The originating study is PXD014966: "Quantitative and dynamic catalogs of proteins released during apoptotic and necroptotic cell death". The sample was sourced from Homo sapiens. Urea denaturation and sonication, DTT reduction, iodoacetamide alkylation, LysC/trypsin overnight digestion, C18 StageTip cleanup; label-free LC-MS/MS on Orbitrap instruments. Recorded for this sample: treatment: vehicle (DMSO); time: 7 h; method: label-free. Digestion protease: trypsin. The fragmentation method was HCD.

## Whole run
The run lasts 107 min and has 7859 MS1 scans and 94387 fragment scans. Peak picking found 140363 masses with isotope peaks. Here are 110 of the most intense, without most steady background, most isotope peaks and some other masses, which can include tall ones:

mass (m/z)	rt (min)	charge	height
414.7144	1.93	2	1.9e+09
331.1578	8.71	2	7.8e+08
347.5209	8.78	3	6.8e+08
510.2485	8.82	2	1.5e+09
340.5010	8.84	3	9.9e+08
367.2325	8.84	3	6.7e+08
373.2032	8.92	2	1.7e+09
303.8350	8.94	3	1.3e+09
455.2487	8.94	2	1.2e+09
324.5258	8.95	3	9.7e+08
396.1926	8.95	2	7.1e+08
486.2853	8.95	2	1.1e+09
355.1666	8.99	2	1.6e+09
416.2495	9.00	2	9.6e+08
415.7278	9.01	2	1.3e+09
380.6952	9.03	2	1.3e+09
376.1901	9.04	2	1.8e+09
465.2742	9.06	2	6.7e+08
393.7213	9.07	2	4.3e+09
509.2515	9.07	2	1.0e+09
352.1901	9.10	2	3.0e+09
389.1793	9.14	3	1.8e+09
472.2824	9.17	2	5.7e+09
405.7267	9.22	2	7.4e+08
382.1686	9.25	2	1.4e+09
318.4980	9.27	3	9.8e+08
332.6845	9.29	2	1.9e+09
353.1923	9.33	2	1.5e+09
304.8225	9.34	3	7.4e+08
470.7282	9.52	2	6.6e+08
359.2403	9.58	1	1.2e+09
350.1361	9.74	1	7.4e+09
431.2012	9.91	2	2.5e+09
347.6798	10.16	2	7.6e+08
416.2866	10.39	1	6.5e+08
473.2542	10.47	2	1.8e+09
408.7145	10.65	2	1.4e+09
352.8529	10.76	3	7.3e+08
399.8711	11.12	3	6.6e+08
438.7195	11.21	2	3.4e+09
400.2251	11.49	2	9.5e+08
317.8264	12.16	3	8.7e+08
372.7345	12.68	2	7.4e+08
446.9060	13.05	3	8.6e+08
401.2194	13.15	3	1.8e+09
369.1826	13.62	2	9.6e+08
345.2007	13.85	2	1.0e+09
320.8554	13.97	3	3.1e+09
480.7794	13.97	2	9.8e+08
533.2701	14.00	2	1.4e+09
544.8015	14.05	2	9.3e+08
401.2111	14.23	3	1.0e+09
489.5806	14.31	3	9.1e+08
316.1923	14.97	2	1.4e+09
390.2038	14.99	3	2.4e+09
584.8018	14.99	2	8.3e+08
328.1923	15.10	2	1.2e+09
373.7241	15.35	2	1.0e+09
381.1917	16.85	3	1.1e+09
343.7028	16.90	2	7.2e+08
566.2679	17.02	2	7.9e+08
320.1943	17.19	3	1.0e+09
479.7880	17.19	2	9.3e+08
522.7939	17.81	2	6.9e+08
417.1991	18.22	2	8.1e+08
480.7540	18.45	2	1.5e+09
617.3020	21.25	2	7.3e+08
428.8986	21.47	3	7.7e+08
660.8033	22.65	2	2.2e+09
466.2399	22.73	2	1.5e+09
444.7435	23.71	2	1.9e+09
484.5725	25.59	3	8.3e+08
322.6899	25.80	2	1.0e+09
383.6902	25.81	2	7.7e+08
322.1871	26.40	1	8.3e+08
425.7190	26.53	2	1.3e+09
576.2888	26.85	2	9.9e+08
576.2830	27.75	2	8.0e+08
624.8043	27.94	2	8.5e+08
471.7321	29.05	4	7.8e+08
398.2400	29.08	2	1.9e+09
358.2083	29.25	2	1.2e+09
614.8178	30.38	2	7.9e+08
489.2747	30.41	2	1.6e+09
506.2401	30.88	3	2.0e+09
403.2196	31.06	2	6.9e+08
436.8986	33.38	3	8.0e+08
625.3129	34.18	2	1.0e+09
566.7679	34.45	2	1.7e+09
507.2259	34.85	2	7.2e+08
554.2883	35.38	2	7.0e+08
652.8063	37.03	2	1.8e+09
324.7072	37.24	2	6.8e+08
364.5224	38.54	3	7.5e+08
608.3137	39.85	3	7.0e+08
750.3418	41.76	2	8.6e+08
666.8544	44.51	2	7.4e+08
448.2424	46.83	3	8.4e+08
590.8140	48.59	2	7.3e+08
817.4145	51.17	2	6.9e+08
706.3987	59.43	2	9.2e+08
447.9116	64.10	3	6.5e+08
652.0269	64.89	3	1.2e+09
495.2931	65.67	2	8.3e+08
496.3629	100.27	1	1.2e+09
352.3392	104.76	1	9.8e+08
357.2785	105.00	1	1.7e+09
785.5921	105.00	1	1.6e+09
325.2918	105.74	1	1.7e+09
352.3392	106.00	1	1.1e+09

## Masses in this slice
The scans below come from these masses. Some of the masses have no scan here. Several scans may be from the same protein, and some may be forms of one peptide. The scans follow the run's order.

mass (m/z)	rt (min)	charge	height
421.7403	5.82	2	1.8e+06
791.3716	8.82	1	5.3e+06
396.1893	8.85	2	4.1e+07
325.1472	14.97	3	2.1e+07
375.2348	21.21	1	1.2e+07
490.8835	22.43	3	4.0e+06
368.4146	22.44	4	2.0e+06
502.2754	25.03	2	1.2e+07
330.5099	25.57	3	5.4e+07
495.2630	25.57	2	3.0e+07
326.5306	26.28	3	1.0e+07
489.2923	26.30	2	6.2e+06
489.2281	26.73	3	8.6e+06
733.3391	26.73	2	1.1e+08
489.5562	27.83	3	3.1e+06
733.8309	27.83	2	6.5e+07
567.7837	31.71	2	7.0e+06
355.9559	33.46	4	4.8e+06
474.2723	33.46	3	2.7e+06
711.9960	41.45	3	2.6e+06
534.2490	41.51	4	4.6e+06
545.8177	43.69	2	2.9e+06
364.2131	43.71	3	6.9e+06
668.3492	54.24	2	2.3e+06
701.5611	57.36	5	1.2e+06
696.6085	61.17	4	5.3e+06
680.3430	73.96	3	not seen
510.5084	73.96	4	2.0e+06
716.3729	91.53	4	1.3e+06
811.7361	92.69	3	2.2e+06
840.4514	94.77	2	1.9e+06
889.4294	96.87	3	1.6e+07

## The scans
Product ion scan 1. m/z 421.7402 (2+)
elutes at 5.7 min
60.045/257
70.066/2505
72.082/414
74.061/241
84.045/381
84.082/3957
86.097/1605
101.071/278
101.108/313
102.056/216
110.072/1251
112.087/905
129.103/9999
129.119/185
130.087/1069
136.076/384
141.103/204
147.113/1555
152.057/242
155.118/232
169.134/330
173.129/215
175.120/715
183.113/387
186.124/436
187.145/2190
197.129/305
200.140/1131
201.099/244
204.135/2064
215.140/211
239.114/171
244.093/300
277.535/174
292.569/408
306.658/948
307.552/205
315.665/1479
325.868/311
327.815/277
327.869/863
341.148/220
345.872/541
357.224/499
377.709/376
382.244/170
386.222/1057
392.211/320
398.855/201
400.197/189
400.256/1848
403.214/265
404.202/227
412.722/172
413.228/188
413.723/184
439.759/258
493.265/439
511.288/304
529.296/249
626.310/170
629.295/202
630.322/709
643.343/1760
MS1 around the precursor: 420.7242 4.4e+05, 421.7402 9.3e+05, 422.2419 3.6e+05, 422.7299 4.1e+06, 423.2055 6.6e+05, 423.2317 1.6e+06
Matched peaks: 70.066 = immonium P, 72.082 = immonium V, 84.045 = immonium E-H2O, 84.082 = immonium K-NH3, 101.108 = immonium K, 102.056 = immonium E, 129.103 = y_1-H2O, 130.087 = y_1-NH3, 147.113 = y_1, 183.113 = b_2-NH3, 186.124 = y_2-H2O, 200.140 = b_2, 204.135 = y_2, 341.148 = NEP internal, 377.709 = y_7-NH3(2+), 382.244 = y_4-H2O, 386.222 = y_7(2+), 400.256 = y_4, 413.228 = p-NH3(2+), 511.288 = y_5-H2O, 529.296 = y_5, 626.310 = y_6-NH3, 643.343 = y_6
Putative IDs: {"AKNEPVGK": 0.99}
Protein: Scaffold attachment factor B1 (SAFB, Q15424)

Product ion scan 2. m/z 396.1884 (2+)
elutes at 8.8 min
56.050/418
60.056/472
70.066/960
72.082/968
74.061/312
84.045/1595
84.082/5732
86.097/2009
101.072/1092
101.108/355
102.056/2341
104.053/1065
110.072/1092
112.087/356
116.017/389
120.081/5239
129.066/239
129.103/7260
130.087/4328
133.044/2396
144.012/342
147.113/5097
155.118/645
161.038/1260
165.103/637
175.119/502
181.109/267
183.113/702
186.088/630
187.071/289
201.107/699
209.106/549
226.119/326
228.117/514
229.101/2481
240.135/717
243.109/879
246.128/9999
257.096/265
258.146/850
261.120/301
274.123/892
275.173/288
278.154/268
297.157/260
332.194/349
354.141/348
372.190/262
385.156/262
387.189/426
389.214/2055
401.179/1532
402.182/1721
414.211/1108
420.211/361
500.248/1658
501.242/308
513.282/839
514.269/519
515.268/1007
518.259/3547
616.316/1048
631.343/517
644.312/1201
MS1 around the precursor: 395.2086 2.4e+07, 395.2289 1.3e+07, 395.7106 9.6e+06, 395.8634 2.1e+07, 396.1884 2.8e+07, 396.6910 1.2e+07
Matched peaks: 84.045 = immonium E-H2O, 84.082 = immonium K-NH3, 86.097 = immonium L/I, 101.072 = immonium Q, 101.108 = immonium K, 102.056 = immonium E, 129.103 = y_1-H2O, 130.087 = y_1-NH3, 133.044 = a_1, 147.113 = y_1, 243.109 = GGQ internal, 246.128 = a_2, 258.146 = y_2-NH3, 274.123 = b_2, 275.173 = y_2, 332.194 = y_3, 372.190 = y_4-NH3, 385.156 = b_3-H2O, 387.189 = p-H2O(2+), 389.214 = y_4, 500.248 = y_5-H2O, 518.259 = y_5, 631.343 = y_6
Putative IDs: {"C(cam)IEGGQK": 0.99}
Protein: Pleckstrin (PLEK, P08567)

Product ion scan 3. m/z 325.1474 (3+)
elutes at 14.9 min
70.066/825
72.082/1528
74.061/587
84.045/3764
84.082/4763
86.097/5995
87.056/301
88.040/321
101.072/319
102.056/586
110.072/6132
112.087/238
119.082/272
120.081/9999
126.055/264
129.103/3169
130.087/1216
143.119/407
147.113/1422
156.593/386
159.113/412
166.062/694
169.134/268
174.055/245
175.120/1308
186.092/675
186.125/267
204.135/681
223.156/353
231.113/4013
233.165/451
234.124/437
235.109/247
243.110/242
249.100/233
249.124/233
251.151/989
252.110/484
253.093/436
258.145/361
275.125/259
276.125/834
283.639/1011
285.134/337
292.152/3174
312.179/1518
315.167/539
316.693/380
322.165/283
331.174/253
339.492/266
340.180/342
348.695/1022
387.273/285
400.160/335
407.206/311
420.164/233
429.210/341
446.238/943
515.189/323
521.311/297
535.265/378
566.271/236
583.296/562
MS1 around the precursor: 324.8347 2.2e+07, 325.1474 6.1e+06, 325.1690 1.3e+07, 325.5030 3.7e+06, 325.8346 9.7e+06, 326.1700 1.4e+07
Matched peaks: 88.040 = immonium D, 110.072 = immonium H, 112.087 = immonium R-NH3, 120.081 = immonium F, 156.593 = y_2(2+), 175.120 = y_1, 276.125 = y_6(3+), 285.134 = b_2, 312.179 = y_2, 400.160 = b_3, 515.189 = HDFD internal
Putative IDs: {"FHDFDHR": 0.80}
Protein: Scaffold attachment factor B1 (SAFB, Q15424) (or a close relative), if the peptide is right

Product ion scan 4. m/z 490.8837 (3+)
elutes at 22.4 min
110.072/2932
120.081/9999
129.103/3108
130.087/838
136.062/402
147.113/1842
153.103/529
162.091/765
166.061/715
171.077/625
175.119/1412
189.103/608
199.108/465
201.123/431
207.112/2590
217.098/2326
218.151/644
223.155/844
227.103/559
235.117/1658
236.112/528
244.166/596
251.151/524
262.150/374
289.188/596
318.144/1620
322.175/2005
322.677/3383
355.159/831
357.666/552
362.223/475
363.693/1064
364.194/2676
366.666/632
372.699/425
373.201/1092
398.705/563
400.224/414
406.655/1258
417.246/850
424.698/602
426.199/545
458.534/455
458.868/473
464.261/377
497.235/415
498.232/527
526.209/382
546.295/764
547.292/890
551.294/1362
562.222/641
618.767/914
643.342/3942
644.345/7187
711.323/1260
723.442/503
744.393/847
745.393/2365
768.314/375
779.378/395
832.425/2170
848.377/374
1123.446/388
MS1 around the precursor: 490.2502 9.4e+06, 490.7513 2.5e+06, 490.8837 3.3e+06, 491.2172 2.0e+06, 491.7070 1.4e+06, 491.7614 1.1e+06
Matched peaks: 110.072 = immonium H, 120.081 = immonium F, 175.119 = y_1, 235.117 = b_2, 424.698 = y_7(2+), 458.534 = y_11(3+), 458.868 = y_11(3+) M+1, 464.261 = y_4, 526.209 = HIC(cam)D internal, 551.294 = y_5, 562.222 = y_9(2+), 618.767 = y_10(2+), 711.323 = y_6, 848.377 = y_7, 1123.446 = y_9
Putative IDs: {"PHIC(cam)DHC(cam)SAAFR": 0.95}
Protein: Zinc finger protein 281 (ZNF281, Q9Y2X9)

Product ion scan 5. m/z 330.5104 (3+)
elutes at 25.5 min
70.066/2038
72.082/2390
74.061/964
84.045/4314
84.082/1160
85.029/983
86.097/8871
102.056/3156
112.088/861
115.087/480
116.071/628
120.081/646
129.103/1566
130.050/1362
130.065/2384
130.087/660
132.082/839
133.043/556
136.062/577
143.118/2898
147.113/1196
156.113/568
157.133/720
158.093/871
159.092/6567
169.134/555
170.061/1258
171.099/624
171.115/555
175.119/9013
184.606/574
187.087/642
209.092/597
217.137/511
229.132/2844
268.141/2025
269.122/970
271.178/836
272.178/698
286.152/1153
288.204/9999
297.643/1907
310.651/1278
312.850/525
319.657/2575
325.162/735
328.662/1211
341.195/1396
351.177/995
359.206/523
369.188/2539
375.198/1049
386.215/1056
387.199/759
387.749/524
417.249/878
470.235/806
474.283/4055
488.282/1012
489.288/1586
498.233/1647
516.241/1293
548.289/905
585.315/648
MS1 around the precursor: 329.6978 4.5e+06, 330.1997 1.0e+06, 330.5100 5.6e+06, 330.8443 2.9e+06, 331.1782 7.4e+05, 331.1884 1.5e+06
Matched peaks: 74.061 = immonium T, 84.045 = immonium E-H2O, 86.097 = immonium L/I, 102.056 = a_1, 112.088 = immonium R-NH3, 158.093 = y_1-NH3, 159.092 = immonium W, 175.119 = y_1, 229.132 = y_3-NH3(2+), 268.141 = b_2-H2O, 269.122 = b_2-NH3, 271.178 = y_2-NH3, 286.152 = b_2, 288.204 = y_2, 359.206 = a_3, 369.188 = b_3-H2O, 387.199 = b_3, 474.283 = y_3, 498.233 = b_4-H2O, 516.241 = b_4, 585.315 = y_4-H2O
Putative IDs: {"ERTEWIR": 0.99}
Protein: Pleckstrin (PLEK, P08567)

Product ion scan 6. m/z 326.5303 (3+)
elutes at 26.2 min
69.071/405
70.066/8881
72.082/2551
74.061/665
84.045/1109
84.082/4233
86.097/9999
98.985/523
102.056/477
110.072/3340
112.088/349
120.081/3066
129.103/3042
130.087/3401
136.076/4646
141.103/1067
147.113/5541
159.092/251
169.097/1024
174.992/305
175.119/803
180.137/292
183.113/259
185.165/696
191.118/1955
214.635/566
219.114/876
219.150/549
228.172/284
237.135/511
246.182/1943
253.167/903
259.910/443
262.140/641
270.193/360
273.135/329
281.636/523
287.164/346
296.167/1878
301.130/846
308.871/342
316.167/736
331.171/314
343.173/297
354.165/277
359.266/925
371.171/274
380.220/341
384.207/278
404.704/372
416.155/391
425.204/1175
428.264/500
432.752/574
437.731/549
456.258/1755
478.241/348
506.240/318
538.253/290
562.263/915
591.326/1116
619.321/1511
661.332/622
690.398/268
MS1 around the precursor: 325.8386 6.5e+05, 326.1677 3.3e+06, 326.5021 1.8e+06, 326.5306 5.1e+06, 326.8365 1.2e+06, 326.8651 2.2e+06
Matched peaks: 72.082 = immonium V, 74.061 = y_1(2+), 84.045 = immonium E-H2O, 84.082 = immonium K-NH3, 86.097 = immonium L/I, 102.056 = immonium E, 112.088 = immonium R-NH3, 129.103 = y_1-H2O, 130.087 = y_1-NH3, 136.076 = immonium Y, 147.113 = y_1, 180.137 = y_3(2+), 191.118 = b_3-H2O(2+), 228.172 = y_2-H2O, 246.182 = y_2, 253.167 = b_2-NH3, 270.193 = b_2, 343.173 = REG internal, 359.266 = y_3, 428.264 = a_4, 432.752 = y_7(2+), 456.258 = b_4, 506.240 = REGY internal, 591.326 = a_5, 619.321 = b_5
Putative IDs: {"IREGYLVK": 0.99}
Protein: Pleckstrin (PLEK, P08567)

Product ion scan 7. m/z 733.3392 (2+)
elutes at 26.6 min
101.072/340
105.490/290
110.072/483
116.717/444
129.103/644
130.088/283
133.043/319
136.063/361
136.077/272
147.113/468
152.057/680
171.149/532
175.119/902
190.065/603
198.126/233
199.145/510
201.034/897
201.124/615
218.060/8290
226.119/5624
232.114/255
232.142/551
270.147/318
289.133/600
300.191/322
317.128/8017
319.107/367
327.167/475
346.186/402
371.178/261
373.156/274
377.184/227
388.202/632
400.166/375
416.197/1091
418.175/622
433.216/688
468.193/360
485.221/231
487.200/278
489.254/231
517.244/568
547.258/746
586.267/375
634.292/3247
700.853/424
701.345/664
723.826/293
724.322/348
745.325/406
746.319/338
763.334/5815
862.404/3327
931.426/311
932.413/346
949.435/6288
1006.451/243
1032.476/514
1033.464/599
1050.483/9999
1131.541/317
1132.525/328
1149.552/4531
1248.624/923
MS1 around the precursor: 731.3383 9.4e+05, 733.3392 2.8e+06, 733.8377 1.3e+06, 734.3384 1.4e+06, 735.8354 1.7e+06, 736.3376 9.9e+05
Matched peaks: 133.043 = immonium C(cam), 171.149 = VV-CO internal, 175.119 = y_1, 190.065 = a_2, 199.145 = VV internal, 201.124 = VT internal, 218.060 = b_2, 232.142 = y_2, 289.133 = a_3, 300.191 = VVT internal, 317.128 = b_3, 346.186 = y_3, 388.202 = a_4, 416.197 = b_4, 433.216 = y_4, 489.254 = a_5, 517.244 = b_5, 547.258 = y_5, 586.267 = b_6-H2O, 634.292 = y_6, 745.325 = y_7-H2O, 763.334 = y_7, 862.404 = y_8, 931.426 = y_9-H2O, 932.413 = y_9-NH3, 949.435 = y_9, 1032.476 = y_10-H2O, 1033.464 = b_10, 1050.483 = y_10, 1131.541 = y_11-H2O, 1132.525 = y_11-NH3, 1149.552 = y_11, 1248.624 = y_12
Putative IDs: {"GC(cam)VVTSVESNSNGR": 0.99}
Protein: Pleckstrin (PLEK, P08567)

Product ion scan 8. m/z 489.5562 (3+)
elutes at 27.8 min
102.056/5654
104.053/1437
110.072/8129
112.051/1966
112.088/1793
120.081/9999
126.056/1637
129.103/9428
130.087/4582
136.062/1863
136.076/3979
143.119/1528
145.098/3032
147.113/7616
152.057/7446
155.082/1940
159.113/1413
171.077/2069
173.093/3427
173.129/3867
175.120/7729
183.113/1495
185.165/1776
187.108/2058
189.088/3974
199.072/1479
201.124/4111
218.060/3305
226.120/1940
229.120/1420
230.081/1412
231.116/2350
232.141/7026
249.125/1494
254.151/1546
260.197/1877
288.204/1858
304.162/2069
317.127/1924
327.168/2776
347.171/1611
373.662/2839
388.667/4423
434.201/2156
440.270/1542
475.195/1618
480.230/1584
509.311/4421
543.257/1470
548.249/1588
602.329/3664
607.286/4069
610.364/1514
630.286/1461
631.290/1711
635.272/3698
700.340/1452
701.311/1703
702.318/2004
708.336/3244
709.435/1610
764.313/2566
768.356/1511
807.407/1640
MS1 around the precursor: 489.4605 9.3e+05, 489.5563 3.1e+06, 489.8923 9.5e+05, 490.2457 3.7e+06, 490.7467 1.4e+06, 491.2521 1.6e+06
Compared with scan 7, this peptide measures about 0.98 Da heavier. Recurring here: scan 7's b_2, b_3, y_1 and y_2. Moved by the same mass: that scan's y_3 to 347.171, y_4 to 434.201, y_5 to 548.249, y_6 to 635.272, y_7 to 764.313.
Matched peaks: 102.056 = immonium E, 112.088 = immonium R-NH3, 175.120 = y_1, 218.060 = b_2, 232.141 = y_2, 317.127 = b_3, 347.171 = y_3, 373.662 = y_7-H2O(2+), 434.201 = y_4, 548.249 = y_5, 635.272 = y_6, 764.313 = y_7
Putative IDs: {"GC(cam)VVTSVESNSN(deam)GR": 0.99}
Protein: Pleckstrin (PLEK, P08567)

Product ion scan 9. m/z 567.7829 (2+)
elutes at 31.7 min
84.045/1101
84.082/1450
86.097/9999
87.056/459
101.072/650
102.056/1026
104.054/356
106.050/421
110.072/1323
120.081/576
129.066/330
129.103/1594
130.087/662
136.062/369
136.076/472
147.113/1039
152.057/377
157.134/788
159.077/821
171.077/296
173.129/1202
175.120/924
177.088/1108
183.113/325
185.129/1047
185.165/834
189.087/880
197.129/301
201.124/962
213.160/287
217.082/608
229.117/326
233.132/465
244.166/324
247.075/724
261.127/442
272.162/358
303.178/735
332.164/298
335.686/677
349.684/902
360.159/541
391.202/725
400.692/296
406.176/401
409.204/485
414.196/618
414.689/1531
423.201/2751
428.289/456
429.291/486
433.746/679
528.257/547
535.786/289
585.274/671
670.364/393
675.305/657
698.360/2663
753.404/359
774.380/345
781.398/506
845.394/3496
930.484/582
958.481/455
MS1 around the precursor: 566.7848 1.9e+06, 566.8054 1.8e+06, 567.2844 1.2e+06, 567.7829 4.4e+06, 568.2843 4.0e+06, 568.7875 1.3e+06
Matched peaks: 84.045 = immonium E-H2O, 86.097 = immonium L/I, 87.056 = a_1, 101.072 = immonium Q, 102.056 = immonium E, 104.054 = immonium M, 106.050 = y_1, 157.134 = IA-CO internal, 159.077 = y_2-H2O, 177.088 = y_2, 185.129 = IA internal, 233.132 = LM(ox)-CO internal, 261.127 = LM(ox) internal, 272.162 = y_3-H2O, 332.164 = M(ox)IA internal, 349.684 = b_6(2+), 414.196 = b_7-H2O(2+), 414.689 = b_7-NH3(2+), 423.201 = b_7(2+), 528.257 = b_4, 535.786 = p-CH4SO(2+), 585.274 = b_5, 670.364 = a_6, 698.360 = b_6, 781.398 = b_7-CH4SO, 845.394 = b_7, 930.484 = a_8, 958.481 = b_8
Putative IDs: {"NRQEGLM(ox)IAS": 0.99}
Protein: Pleckstrin (PLEK, P08567)

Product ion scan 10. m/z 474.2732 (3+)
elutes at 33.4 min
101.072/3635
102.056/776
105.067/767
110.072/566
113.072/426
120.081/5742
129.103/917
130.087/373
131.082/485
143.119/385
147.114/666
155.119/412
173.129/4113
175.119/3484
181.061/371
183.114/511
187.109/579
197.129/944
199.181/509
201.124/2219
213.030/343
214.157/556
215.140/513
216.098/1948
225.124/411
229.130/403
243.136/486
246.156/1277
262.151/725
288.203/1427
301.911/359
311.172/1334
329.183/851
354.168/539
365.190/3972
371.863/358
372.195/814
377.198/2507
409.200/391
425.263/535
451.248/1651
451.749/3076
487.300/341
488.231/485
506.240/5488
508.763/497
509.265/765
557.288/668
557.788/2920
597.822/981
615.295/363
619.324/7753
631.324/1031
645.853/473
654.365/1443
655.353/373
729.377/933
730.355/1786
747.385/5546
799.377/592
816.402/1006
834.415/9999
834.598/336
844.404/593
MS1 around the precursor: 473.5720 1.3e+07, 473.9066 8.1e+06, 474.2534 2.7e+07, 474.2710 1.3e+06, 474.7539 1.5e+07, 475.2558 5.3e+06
Matched peaks: 102.056 = immonium E, 110.072 = immonium H, 175.119 = y_1, 199.181 = a_2, 288.203 = y_2, 425.263 = y_3, 597.822 = y_10(2+), 645.853 = y_11-NH3(2+), 654.365 = y_11(2+)
Putative IDs: {"ILARGENLEHLR": 0.90}
Protein: Vesicle-associated membrane protein 8 (VAMP8, Q9BV40)
Further peaks fit a co-eluting peptide: ISQLEMAR, 2+, precursor 474.25. Ions: 201.124 = b_2, 246.156 = y_2, 329.183 = b_3, 377.198 = y_3, 506.240 = y_4, 619.324 = y_5, 747.385 = y_6, 834.415 = y_7

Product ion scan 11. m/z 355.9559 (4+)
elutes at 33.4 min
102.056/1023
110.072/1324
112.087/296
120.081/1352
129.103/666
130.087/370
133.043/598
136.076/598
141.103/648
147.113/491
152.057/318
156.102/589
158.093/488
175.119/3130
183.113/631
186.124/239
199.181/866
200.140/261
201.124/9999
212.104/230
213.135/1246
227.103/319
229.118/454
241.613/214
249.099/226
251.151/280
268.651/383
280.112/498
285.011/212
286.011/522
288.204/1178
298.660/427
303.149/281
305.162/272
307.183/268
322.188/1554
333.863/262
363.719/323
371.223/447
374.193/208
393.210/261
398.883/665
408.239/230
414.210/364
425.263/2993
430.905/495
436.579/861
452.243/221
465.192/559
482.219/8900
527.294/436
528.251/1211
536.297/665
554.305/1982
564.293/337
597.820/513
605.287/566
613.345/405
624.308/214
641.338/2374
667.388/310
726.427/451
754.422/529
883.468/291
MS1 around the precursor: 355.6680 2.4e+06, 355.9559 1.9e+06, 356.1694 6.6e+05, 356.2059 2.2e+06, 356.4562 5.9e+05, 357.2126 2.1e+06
Same neutral mass as scan 10, in a different charge state and at about the same time. The peaks in common include that scan's y_1, y_2, y_3 and y_10(2+).
Matched peaks: 102.056 = immonium E, 110.072 = immonium H, 112.087 = immonium R-NH3, 158.093 = y_1-NH3, 175.119 = y_1, 199.181 = a_2, 213.135 = y_3(2+), 268.651 = y_4-H2O(2+), 288.204 = y_2, 398.883 = y_10(3+), 408.239 = y_3-NH3, 414.210 = ARGE internal, 425.263 = y_3, 436.579 = y_11(3+), 536.297 = y_4-H2O, 554.305 = y_4, 597.820 = y_10(2+), 667.388 = y_5, 726.427 = a_7, 754.422 = b_7
Putative IDs: {"ILARGENLEHLR": 0.99}
Protein: Vesicle-associated membrane protein 8 (VAMP8, Q9BV40)

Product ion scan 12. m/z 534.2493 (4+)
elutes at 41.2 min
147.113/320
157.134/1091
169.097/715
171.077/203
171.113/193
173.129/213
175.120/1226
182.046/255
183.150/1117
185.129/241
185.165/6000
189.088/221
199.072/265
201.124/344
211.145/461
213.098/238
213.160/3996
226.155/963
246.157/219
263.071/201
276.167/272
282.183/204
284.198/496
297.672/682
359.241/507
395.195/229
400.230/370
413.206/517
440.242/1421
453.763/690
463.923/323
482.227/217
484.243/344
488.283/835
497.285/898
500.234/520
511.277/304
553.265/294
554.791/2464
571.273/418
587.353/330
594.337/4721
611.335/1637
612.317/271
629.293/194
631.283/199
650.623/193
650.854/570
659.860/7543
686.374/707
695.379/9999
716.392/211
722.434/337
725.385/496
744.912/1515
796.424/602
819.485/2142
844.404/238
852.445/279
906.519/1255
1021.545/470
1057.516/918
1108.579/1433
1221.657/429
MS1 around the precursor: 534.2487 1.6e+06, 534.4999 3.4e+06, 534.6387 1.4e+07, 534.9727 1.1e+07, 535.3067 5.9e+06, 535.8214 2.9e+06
Matched peaks: 157.134 = a_2, 175.120 = y_1, 185.129 = b_2, 246.157 = y_2, 359.241 = y_3, 488.283 = y_4, 587.353 = y_5, 650.623 = y_16(3+), 716.392 = y_6, 844.404 = y_14(2+), 1057.516 = y_9
Putative IDs: {"ALDM(ox)SYDHKPEDEVELAR": 0.90}
Protein: Protein phosphatase 1G (PPM1G, O15355)
Further peaks fit a co-eluting peptide: IVAPISDSPKPPPQR, 3+, precursor 534.64. Ions: 213.160 = b_2, 284.198 = b_3, 400.230 = y_3, 497.285 = y_4, 594.337 = y_5, 722.434 = y_6, 819.485 = y_7, 906.519 = y_8, 1021.545 = y_9, 1108.579 = y_10, 1221.657 = y_11

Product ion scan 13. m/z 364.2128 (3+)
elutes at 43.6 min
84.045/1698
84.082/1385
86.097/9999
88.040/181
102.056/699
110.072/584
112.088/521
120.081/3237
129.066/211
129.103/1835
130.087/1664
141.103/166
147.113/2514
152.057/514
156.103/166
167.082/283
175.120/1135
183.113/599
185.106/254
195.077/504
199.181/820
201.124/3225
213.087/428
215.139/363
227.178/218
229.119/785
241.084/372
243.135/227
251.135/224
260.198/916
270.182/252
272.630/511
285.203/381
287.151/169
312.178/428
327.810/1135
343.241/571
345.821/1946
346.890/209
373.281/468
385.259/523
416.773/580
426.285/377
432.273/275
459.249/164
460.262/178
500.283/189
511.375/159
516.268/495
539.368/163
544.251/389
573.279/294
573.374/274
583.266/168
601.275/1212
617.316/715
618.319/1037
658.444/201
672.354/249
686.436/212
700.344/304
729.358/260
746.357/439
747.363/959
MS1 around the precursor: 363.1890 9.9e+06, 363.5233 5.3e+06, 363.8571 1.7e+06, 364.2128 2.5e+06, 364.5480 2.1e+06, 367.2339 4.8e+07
Matched peaks: 84.045 = immonium E-H2O, 84.082 = immonium K-NH3, 86.097 = immonium L/I, 102.056 = a_1, 112.088 = immonium R-NH3, 120.081 = immonium F, 129.103 = y_1-H2O, 130.087 = y_1-NH3, 147.113 = y_1, 199.181 = II-CO internal, 227.178 = II internal, 241.084 = b_2-H2O, 260.198 = y_2, 270.182 = GVI internal, 272.630 = b_4-H2O(2+), 343.241 = y_6(2+), 373.281 = y_3, 416.773 = y_7(2+), 426.285 = RGVI internal, 544.251 = b_4-H2O, 601.275 = b_5-H2O, 700.344 = b_6-H2O
Putative IDs: {"EEFRGVIIK": 0.99}
Protein: Pleckstrin (PLEK, P08567)
Further peaks fit a co-eluting peptide: LDIETGFHR, 3+, precursor 363.19. Ions: 175.120 = y_1, 229.119 = b_2, 312.178 = y_2, 459.249 = y_3, 516.268 = y_4, 617.316 = y_5, 746.357 = y_6

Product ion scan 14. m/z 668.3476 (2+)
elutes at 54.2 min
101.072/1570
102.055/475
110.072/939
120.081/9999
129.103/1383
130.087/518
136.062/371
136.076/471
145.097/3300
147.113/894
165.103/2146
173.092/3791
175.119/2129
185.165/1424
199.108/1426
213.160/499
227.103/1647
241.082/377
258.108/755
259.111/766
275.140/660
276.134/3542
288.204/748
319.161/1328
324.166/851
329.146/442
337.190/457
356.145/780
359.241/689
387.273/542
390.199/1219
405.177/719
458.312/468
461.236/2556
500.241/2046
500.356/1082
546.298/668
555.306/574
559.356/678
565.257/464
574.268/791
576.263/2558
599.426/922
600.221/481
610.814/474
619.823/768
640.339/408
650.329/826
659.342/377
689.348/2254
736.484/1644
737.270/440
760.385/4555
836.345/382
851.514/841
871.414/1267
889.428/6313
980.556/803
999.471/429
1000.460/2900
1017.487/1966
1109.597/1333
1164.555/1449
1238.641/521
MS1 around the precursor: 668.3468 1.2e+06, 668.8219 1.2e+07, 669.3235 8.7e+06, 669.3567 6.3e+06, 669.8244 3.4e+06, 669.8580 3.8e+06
Matched peaks: 101.072 = a_1, 102.055 = immonium E, 136.076 = immonium Y, 175.119 = y_1, 241.082 = b_2-NH3, 258.108 = b_2, 288.204 = y_2, 329.146 = b_3, 555.306 = b_5, 659.342 = p-H2O(2+)
Putative IDs: {"QEAILNYESLR": 0.30}
Protein: GRIP and coiled-coil domain-containing protein 2 (GCC2, Q8IWJ2), if the peptide is right

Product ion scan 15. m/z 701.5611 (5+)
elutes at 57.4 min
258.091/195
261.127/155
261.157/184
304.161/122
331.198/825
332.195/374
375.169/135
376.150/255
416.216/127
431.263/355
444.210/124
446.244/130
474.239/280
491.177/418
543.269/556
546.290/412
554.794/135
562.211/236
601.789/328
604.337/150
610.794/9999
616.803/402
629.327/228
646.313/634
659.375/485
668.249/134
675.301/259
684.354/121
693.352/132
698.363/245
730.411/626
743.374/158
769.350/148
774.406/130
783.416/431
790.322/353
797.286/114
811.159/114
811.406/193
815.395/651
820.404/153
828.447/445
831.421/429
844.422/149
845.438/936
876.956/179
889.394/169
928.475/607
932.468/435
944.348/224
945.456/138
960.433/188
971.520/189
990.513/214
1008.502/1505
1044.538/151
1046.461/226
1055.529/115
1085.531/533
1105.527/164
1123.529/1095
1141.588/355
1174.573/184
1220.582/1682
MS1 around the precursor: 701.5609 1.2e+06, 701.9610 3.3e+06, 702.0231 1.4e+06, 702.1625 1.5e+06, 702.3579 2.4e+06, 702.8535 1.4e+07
Matched peaks: 554.794 = b_9(2+), 604.337 = b_10(2+), 698.363 = y_13(2+), 743.374 = y_7, 774.406 = b_14-H2O(2+), 783.416 = b_14(2+), 811.406 = y_15-H2O(2+), 820.404 = y_15(2+), 844.422 = y_8, 876.956 = y_16(2+), 928.475 = y_25(3+), 945.456 = y_9, 971.520 = b_8, 990.513 = b_17(2+), 1044.538 = y_10
Putative IDs: {"IQDAHRLHHVSSLAWLDEHTLVTTSHDASVK": 0.90}
Protein: WD repeat-containing protein 1 (WDR1, O75083)

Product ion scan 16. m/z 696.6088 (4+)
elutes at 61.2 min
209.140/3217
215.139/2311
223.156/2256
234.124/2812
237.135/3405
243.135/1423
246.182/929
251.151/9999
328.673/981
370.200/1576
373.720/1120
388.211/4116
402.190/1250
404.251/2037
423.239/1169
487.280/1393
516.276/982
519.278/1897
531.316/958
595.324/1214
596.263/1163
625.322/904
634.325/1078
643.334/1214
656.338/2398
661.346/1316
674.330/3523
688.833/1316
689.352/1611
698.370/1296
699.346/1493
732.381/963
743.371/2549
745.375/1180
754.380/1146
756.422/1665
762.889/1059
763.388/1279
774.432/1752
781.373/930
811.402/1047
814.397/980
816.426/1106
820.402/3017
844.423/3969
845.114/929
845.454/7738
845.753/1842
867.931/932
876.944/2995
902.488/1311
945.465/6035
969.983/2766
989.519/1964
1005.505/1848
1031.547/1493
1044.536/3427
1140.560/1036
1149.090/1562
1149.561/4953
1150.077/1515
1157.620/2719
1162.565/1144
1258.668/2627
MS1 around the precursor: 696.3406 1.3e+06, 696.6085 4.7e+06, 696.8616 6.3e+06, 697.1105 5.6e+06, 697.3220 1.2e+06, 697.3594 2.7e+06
Relative to scan 15, the neutral mass is about 720.36 Da lighter. The peaks in common include that scan's y_7, y_8, y_9, y_10, y_13(2+), y_15(2+) and y_16(2+). Shifted by that mass, divided by the ion's charge: scan 15's b_8 to 251.151 (b_2 here), b_14(2+) to 423.239 (b_8(2+) here).
Matched peaks: 209.140 = HV-CO internal, 215.139 = TL internal, 223.156 = a_2, 237.135 = HV internal, 246.182 = y_2, 251.151 = b_2, 328.673 = y_6(2+), 370.200 = b_3-H2O, 388.211 = b_3, 404.251 = y_4, 423.239 = b_8(2+), 487.280 = b_4, 516.276 = b_9(2+), 519.278 = y_5, 643.334 = b_6-H2O, 656.338 = y_6, 661.346 = b_6, 698.370 = y_13(2+), 743.371 = y_7, 754.380 = b_13-H2O(2+), 756.422 = b_7-H2O, 762.889 = y_14(2+), 763.388 = b_13(2+), 774.432 = b_7, 811.402 = y_15-H2O(2+), 820.402 = y_15(2+), 844.423 = y_8, 867.931 = y_16-H2O(2+), 876.944 = y_16(2+), 945.465 = y_9, 969.983 = y_17(2+), 1005.505 = y_18(2+), 1031.547 = b_9, 1044.536 = y_10, 1140.560 = y_21-NH3(2+), 1157.620 = y_11, 1258.668 = y_12
Putative IDs: {"LHHVSSLAWLDEHTLVTTSHDASVK": 0.99}
Protein: WD repeat-containing protein 1 (WDR1, O75083)

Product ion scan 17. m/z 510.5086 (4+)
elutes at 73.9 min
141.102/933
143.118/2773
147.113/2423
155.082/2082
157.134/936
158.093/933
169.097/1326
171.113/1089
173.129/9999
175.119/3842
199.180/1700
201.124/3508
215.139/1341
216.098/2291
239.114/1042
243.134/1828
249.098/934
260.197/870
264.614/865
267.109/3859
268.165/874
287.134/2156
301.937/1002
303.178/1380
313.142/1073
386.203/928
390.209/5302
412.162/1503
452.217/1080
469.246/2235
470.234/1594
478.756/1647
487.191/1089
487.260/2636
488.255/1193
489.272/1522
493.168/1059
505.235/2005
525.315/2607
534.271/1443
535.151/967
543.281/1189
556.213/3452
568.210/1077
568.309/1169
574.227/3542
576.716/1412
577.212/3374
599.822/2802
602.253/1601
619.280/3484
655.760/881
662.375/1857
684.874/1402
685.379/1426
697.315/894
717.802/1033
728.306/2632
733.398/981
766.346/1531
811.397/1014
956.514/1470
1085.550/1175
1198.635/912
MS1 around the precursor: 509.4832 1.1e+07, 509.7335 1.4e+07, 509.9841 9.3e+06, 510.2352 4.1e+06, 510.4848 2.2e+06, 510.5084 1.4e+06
Matched peaks: 147.113 = y_1, 239.114 = a_2, 249.098 = b_2-H2O, 260.197 = y_2, 267.109 = b_2, 268.165 = PGI internal, 412.162 = b_3-H2O, 478.756 = y_7(2+), 487.191 = b_4, 489.272 = y_12(3+), 525.315 = y_4, 534.271 = y_8-H2O(2+), 543.281 = y_8(2+), 556.213 = b_5-H2O, 574.227 = b_5, 599.822 = y_9(2+), 662.375 = y_5, 684.874 = y_11(2+), 685.379 = y_11(2+) M+1, 728.306 = b_7, 733.398 = y_12(2+), 956.514 = y_7, 1085.550 = y_8, 1198.635 = y_9
Putative IDs: {"HEYGSPGILEFFHHQLK": 0.99}
Protein: Cytoplasmic FMR1-interacting protein 1 (CYFIP1, Q7L576) (or a close relative)

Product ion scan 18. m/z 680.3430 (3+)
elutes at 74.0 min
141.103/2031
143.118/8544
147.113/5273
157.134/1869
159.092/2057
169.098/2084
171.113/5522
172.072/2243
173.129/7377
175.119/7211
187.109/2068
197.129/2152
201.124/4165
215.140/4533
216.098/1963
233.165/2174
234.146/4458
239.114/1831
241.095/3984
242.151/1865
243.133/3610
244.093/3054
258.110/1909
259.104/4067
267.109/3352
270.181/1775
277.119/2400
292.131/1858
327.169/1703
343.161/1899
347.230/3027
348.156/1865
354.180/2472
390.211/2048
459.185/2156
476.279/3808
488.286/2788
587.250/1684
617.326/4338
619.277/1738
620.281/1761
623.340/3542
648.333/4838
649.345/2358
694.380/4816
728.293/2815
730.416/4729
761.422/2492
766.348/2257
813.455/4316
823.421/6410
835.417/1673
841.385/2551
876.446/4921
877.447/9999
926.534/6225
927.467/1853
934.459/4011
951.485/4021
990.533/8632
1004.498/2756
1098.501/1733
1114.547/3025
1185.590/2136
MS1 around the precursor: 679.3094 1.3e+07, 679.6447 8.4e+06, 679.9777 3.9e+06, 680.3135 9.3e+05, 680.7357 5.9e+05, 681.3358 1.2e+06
Matched peaks: 147.113 = y_1, 239.114 = a_2, 267.109 = b_2, 841.385 = b_8, 951.485 = y_16(2+)
Putative IDs: {"HEYGSPGILEFFHHQLK": 0.90}
Protein: Cytoplasmic FMR1-interacting protein 1 (CYFIP1, Q7L576) (or a close relative)
Further peaks fit a co-eluting peptide: GIVDQSQQAYQEAFEISK, 3+, precursor 681.00. Ions: 171.113 = b_2, 234.146 = y_2, 270.181 = b_3, 347.230 = y_3, 623.340 = y_5, 694.380 = y_6, 823.421 = y_7, 1114.547 = y_9

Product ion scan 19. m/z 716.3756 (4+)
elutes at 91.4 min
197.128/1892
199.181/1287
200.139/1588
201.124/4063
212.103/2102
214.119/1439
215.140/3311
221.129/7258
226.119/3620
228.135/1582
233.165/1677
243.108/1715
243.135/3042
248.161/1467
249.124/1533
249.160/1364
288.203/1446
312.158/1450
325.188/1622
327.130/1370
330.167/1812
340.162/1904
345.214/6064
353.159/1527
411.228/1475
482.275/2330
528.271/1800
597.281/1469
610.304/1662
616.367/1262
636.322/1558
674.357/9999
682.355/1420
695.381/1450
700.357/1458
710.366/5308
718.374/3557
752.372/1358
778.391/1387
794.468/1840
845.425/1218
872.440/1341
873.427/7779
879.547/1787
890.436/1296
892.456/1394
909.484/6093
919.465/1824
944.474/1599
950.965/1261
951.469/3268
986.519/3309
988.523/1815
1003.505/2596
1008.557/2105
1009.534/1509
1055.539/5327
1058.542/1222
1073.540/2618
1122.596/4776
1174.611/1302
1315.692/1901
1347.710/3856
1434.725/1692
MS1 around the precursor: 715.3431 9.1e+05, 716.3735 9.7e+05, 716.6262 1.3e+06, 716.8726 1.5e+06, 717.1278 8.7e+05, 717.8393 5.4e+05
Matched peaks: 201.124 = LS internal, 214.119 = NV internal, 215.140 = LE-CO internal, 226.119 = PQ internal, 243.108 = QN internal, 243.135 = LE internal, 248.161 = y_2, 312.158 = SLE-H2O internal, 330.167 = SLE internal, 340.162 = PQN internal, 345.214 = y_3, 353.159 = b_3, 482.275 = y_4, 528.271 = b_9-H2O(2+), 597.281 = b_5, 674.357 = y_12(2+), 695.381 = y_6, 710.366 = b_6, 718.374 = y_19(3+), 872.440 = b_23(3+), 873.427 = b_7, 892.456 = y_8-NH3, 909.484 = y_8, 919.465 = b_16-NH3(2+), 986.519 = b_8, 1008.557 = y_9, 1055.539 = b_9-H2O, 1073.540 = b_9, 1122.596 = y_10, 1315.692 = b_11, 1347.710 = y_12, 1434.725 = y_13
Putative IDs: {"NTHPFLYLSLEISPQNVDVNVHPTK": 0.99}
Protein: DNA mismatch repair protein Mlh1 (MLH1, P40692)

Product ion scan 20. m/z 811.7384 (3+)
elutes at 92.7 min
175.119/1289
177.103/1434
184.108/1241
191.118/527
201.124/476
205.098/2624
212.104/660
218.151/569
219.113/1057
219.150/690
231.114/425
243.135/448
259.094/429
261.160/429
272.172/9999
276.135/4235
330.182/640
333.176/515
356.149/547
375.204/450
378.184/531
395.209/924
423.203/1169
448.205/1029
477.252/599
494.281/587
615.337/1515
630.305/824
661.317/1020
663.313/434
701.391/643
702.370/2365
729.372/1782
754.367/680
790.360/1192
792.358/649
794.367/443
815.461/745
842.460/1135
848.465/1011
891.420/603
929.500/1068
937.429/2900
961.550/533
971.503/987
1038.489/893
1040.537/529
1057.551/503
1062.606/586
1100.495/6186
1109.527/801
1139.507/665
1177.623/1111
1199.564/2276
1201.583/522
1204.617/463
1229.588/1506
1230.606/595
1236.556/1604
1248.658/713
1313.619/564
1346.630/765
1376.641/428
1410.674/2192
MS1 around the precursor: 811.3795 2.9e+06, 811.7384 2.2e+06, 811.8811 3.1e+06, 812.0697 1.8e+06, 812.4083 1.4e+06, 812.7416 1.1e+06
Matched peaks: 477.252 = b_8-H2O(2+), 615.337 = y_5, 630.305 = b_5, 702.370 = y_6, 729.372 = b_6, 815.461 = y_7, 842.460 = b_7, 929.500 = y_8, 971.503 = b_8, 1040.537 = y_9-NH3, 1057.551 = y_9, 1204.617 = y_10, 1229.588 = b_10, 1376.641 = b_11
Putative IDs: {"DRQMVVLEEEFQNISPEELK": 0.99}
Protein: Glia maturation factor gamma (GMFG, O60234)
Further peaks fit a co-eluting peptide: GFAFVYFENVDDAK, 2+, precursor 811.38. Ions: 205.098 = b_2, 218.151 = y_2, 276.135 = b_3, 333.176 = y_3, 423.203 = b_4, 448.205 = y_4, 661.317 = y_6, 790.360 = y_7, 937.429 = y_8, 1100.495 = y_9, 1199.564 = y_10, 1346.630 = y_11

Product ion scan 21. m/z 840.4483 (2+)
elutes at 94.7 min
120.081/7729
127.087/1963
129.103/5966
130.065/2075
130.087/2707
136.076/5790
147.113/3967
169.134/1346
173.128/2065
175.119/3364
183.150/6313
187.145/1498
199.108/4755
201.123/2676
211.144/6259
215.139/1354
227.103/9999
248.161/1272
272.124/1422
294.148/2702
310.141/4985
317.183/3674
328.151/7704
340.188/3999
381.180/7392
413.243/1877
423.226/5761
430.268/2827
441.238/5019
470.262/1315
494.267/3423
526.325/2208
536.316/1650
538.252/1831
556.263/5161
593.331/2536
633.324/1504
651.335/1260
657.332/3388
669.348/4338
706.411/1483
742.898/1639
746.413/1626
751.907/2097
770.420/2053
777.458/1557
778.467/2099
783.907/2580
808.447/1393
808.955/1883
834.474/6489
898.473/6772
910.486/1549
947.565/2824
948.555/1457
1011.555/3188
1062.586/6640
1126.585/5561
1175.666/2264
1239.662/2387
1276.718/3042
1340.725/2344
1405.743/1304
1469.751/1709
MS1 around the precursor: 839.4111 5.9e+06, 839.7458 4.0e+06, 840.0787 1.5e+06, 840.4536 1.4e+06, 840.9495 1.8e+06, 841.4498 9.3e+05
Matched peaks: 129.103 = y_1-H2O, 130.087 = y_1-NH3, 136.076 = immonium Y, 147.113 = y_1, 173.128 = LS-CO internal, 183.150 = a_2, 187.145 = TI-CO internal, 199.108 = PE-CO internal, 201.123 = LS internal, 211.144 = b_2, 215.139 = TI internal, 227.103 = PE internal, 294.148 = y_2, 310.141 = PET-H2O internal, 317.183 = y_3-CH4SO, 328.151 = PET internal, 340.188 = b_3, 381.180 = y_3, 413.243 = a_4, 423.226 = b_4-H2O, 430.268 = y_4-CH4SO, 441.238 = b_4, 494.267 = y_4, 536.316 = b_5-H2O, 556.263 = PETID internal, 593.331 = y_5-CH4SO, 651.335 = b_6-H2O, 657.332 = y_5, 669.348 = b_6, 706.411 = y_6-CH4SO, 751.907 = y_14-CH4SO(2+), 770.420 = y_6, 783.907 = y_14(2+), 834.474 = y_8-CH4SO, 898.473 = y_8, 910.486 = b_9, 947.565 = y_9-CH4SO, 1011.555 = y_9, 1062.586 = y_10-CH4SO, 1126.585 = y_10, 1175.666 = y_11-CH4SO, 1239.662 = y_11, 1276.718 = y_12-CH4SO, 1340.725 = y_12, 1469.751 = y_13
Putative IDs: {"LPETIDLGALYLSM(ox)K": 0.99}
Protein: Pleckstrin (PLEK, P08567)

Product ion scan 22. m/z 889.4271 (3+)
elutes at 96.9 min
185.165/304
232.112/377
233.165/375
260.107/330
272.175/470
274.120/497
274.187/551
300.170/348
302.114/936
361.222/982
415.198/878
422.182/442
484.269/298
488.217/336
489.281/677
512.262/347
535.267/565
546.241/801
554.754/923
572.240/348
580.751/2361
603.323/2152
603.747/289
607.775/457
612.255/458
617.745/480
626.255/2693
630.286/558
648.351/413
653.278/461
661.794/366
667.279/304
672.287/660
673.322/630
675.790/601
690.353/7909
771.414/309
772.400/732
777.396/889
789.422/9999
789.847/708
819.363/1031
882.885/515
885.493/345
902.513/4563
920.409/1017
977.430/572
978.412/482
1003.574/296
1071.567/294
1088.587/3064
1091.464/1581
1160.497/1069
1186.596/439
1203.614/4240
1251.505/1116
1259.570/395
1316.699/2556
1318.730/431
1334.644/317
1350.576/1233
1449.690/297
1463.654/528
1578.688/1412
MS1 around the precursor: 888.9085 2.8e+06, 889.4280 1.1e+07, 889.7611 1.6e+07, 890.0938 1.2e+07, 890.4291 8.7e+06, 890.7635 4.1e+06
Matched peaks: 232.112 = C(cam)V-CO internal, 233.165 = a_2, 260.107 = C(cam)V internal, 272.175 = WL-CO internal, 274.120 = DW-CO internal, 274.187 = y_2, 300.170 = WL internal, 302.114 = DW internal, 361.222 = y_3, 415.198 = IDW internal, 484.269 = a_4, 488.217 = C(cam)VID internal, 489.281 = y_4, 512.262 = b_4, 546.241 = b_9(2+), 603.323 = y_5, 617.745 = b_10-NH3(2+), 626.255 = b_10(2+), 667.279 = b_11-NH3(2+), 672.287 = b_5, 673.322 = y_6-NH3, 675.790 = b_11(2+), 690.353 = y_6, 771.414 = y_7-H2O, 772.400 = y_7-NH3, 789.422 = y_7, 789.847 = b_13(2+), 819.363 = b_6, 882.885 = b_14(2+), 902.513 = y_8, 920.409 = b_7, 977.430 = b_8, 1071.567 = y_9-NH3, 1088.587 = y_9, 1186.596 = y_10-NH3, 1203.614 = y_10, 1251.505 = b_10, 1316.699 = y_11, 1350.576 = b_11, 1463.654 = b_12, 1578.688 = b_13
Putative IDs: {"IFNHC(cam)FTGNC(cam)VIDWLVSNQSVR": 0.99}
Protein: Pleckstrin (PLEK, P08567)
Further peaks fit a co-eluting peptide: GLGTDEDSLIEIIC(cam)SR, 2+, precursor 889.43. Ions: 422.182 = y_3, 535.267 = y_4, 648.351 = y_5, 777.396 = y_6, 1449.690 = y_12

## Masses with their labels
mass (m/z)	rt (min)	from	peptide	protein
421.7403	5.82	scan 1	AKNEPVGK	SAFB
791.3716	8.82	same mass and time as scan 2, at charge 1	C(cam)IEGGQK	PLEK
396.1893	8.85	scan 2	C(cam)IEGGQK	PLEK
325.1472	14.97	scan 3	FHDFDHR (uncertain)	SAFB (or a close relative), if the peptide is right
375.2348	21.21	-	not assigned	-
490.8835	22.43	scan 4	PHIC(cam)DHC(cam)SAAFR	ZNF281
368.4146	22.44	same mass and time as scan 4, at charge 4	PHIC(cam)DHC(cam)SAAFR	ZNF281
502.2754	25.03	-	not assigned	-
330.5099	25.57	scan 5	ERTEWIR	PLEK
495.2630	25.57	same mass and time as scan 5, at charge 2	ERTEWIR	PLEK
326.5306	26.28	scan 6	IREGYLVK	PLEK
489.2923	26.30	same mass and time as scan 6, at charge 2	IREGYLVK	PLEK
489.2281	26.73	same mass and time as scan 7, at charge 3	GC(cam)VVTSVESNSNGR	PLEK
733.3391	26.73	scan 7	GC(cam)VVTSVESNSNGR	PLEK
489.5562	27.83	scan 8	GC(cam)VVTSVESNSN(deam)GR	PLEK
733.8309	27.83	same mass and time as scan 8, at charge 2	GC(cam)VVTSVESNSN(deam)GR	PLEK
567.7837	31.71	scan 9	NRQEGLM(ox)IAS	PLEK
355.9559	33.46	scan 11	ILARGENLEHLR	VAMP8
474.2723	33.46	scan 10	ILARGENLEHLR	VAMP8
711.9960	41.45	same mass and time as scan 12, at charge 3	ALDM(ox)SYDHKPEDEVELAR	PPM1G
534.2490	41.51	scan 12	ALDM(ox)SYDHKPEDEVELAR	PPM1G
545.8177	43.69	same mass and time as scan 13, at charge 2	EEFRGVIIK	PLEK
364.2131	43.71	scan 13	EEFRGVIIK	PLEK
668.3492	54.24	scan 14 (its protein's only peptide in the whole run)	QEAILNYESLR (only a guess)	GCC2, if the peptide is right (rests on one peptide)
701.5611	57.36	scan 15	IQDAHRLHHVSSLAWLDEHTLVTTSHDASVK	WDR1
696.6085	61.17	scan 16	LHHVSSLAWLDEHTLVTTSHDASVK	WDR1
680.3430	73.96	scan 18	HEYGSPGILEFFHHQLK	CYFIP1 (or a close relative)
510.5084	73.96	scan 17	HEYGSPGILEFFHHQLK	CYFIP1 (or a close relative)
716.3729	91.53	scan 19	NTHPFLYLSLEISPQNVDVNVHPTK	MLH1
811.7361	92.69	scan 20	DRQMVVLEEEFQNISPEELK	GMFG
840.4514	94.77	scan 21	LPETIDLGALYLSM(ox)K	PLEK
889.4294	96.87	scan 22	IFNHC(cam)FTGNC(cam)VIDWLVSNQSVR	PLEK

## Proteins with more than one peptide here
- Scans 2, 5, 6, 7, 8, 9, 13, 21 and 22: 8 peptides of Pleckstrin (PLEK, P08567). These scans cover residues 6-13, 102-108, 120-134, 151-182, 239-247, 294-307 and 334-340 of its 350 residues.
- Scans 15 and 16: 2 peptides of WD repeat-containing protein 1 (WDR1, O75083). These scans cover residues 570-600 of its 606 residues.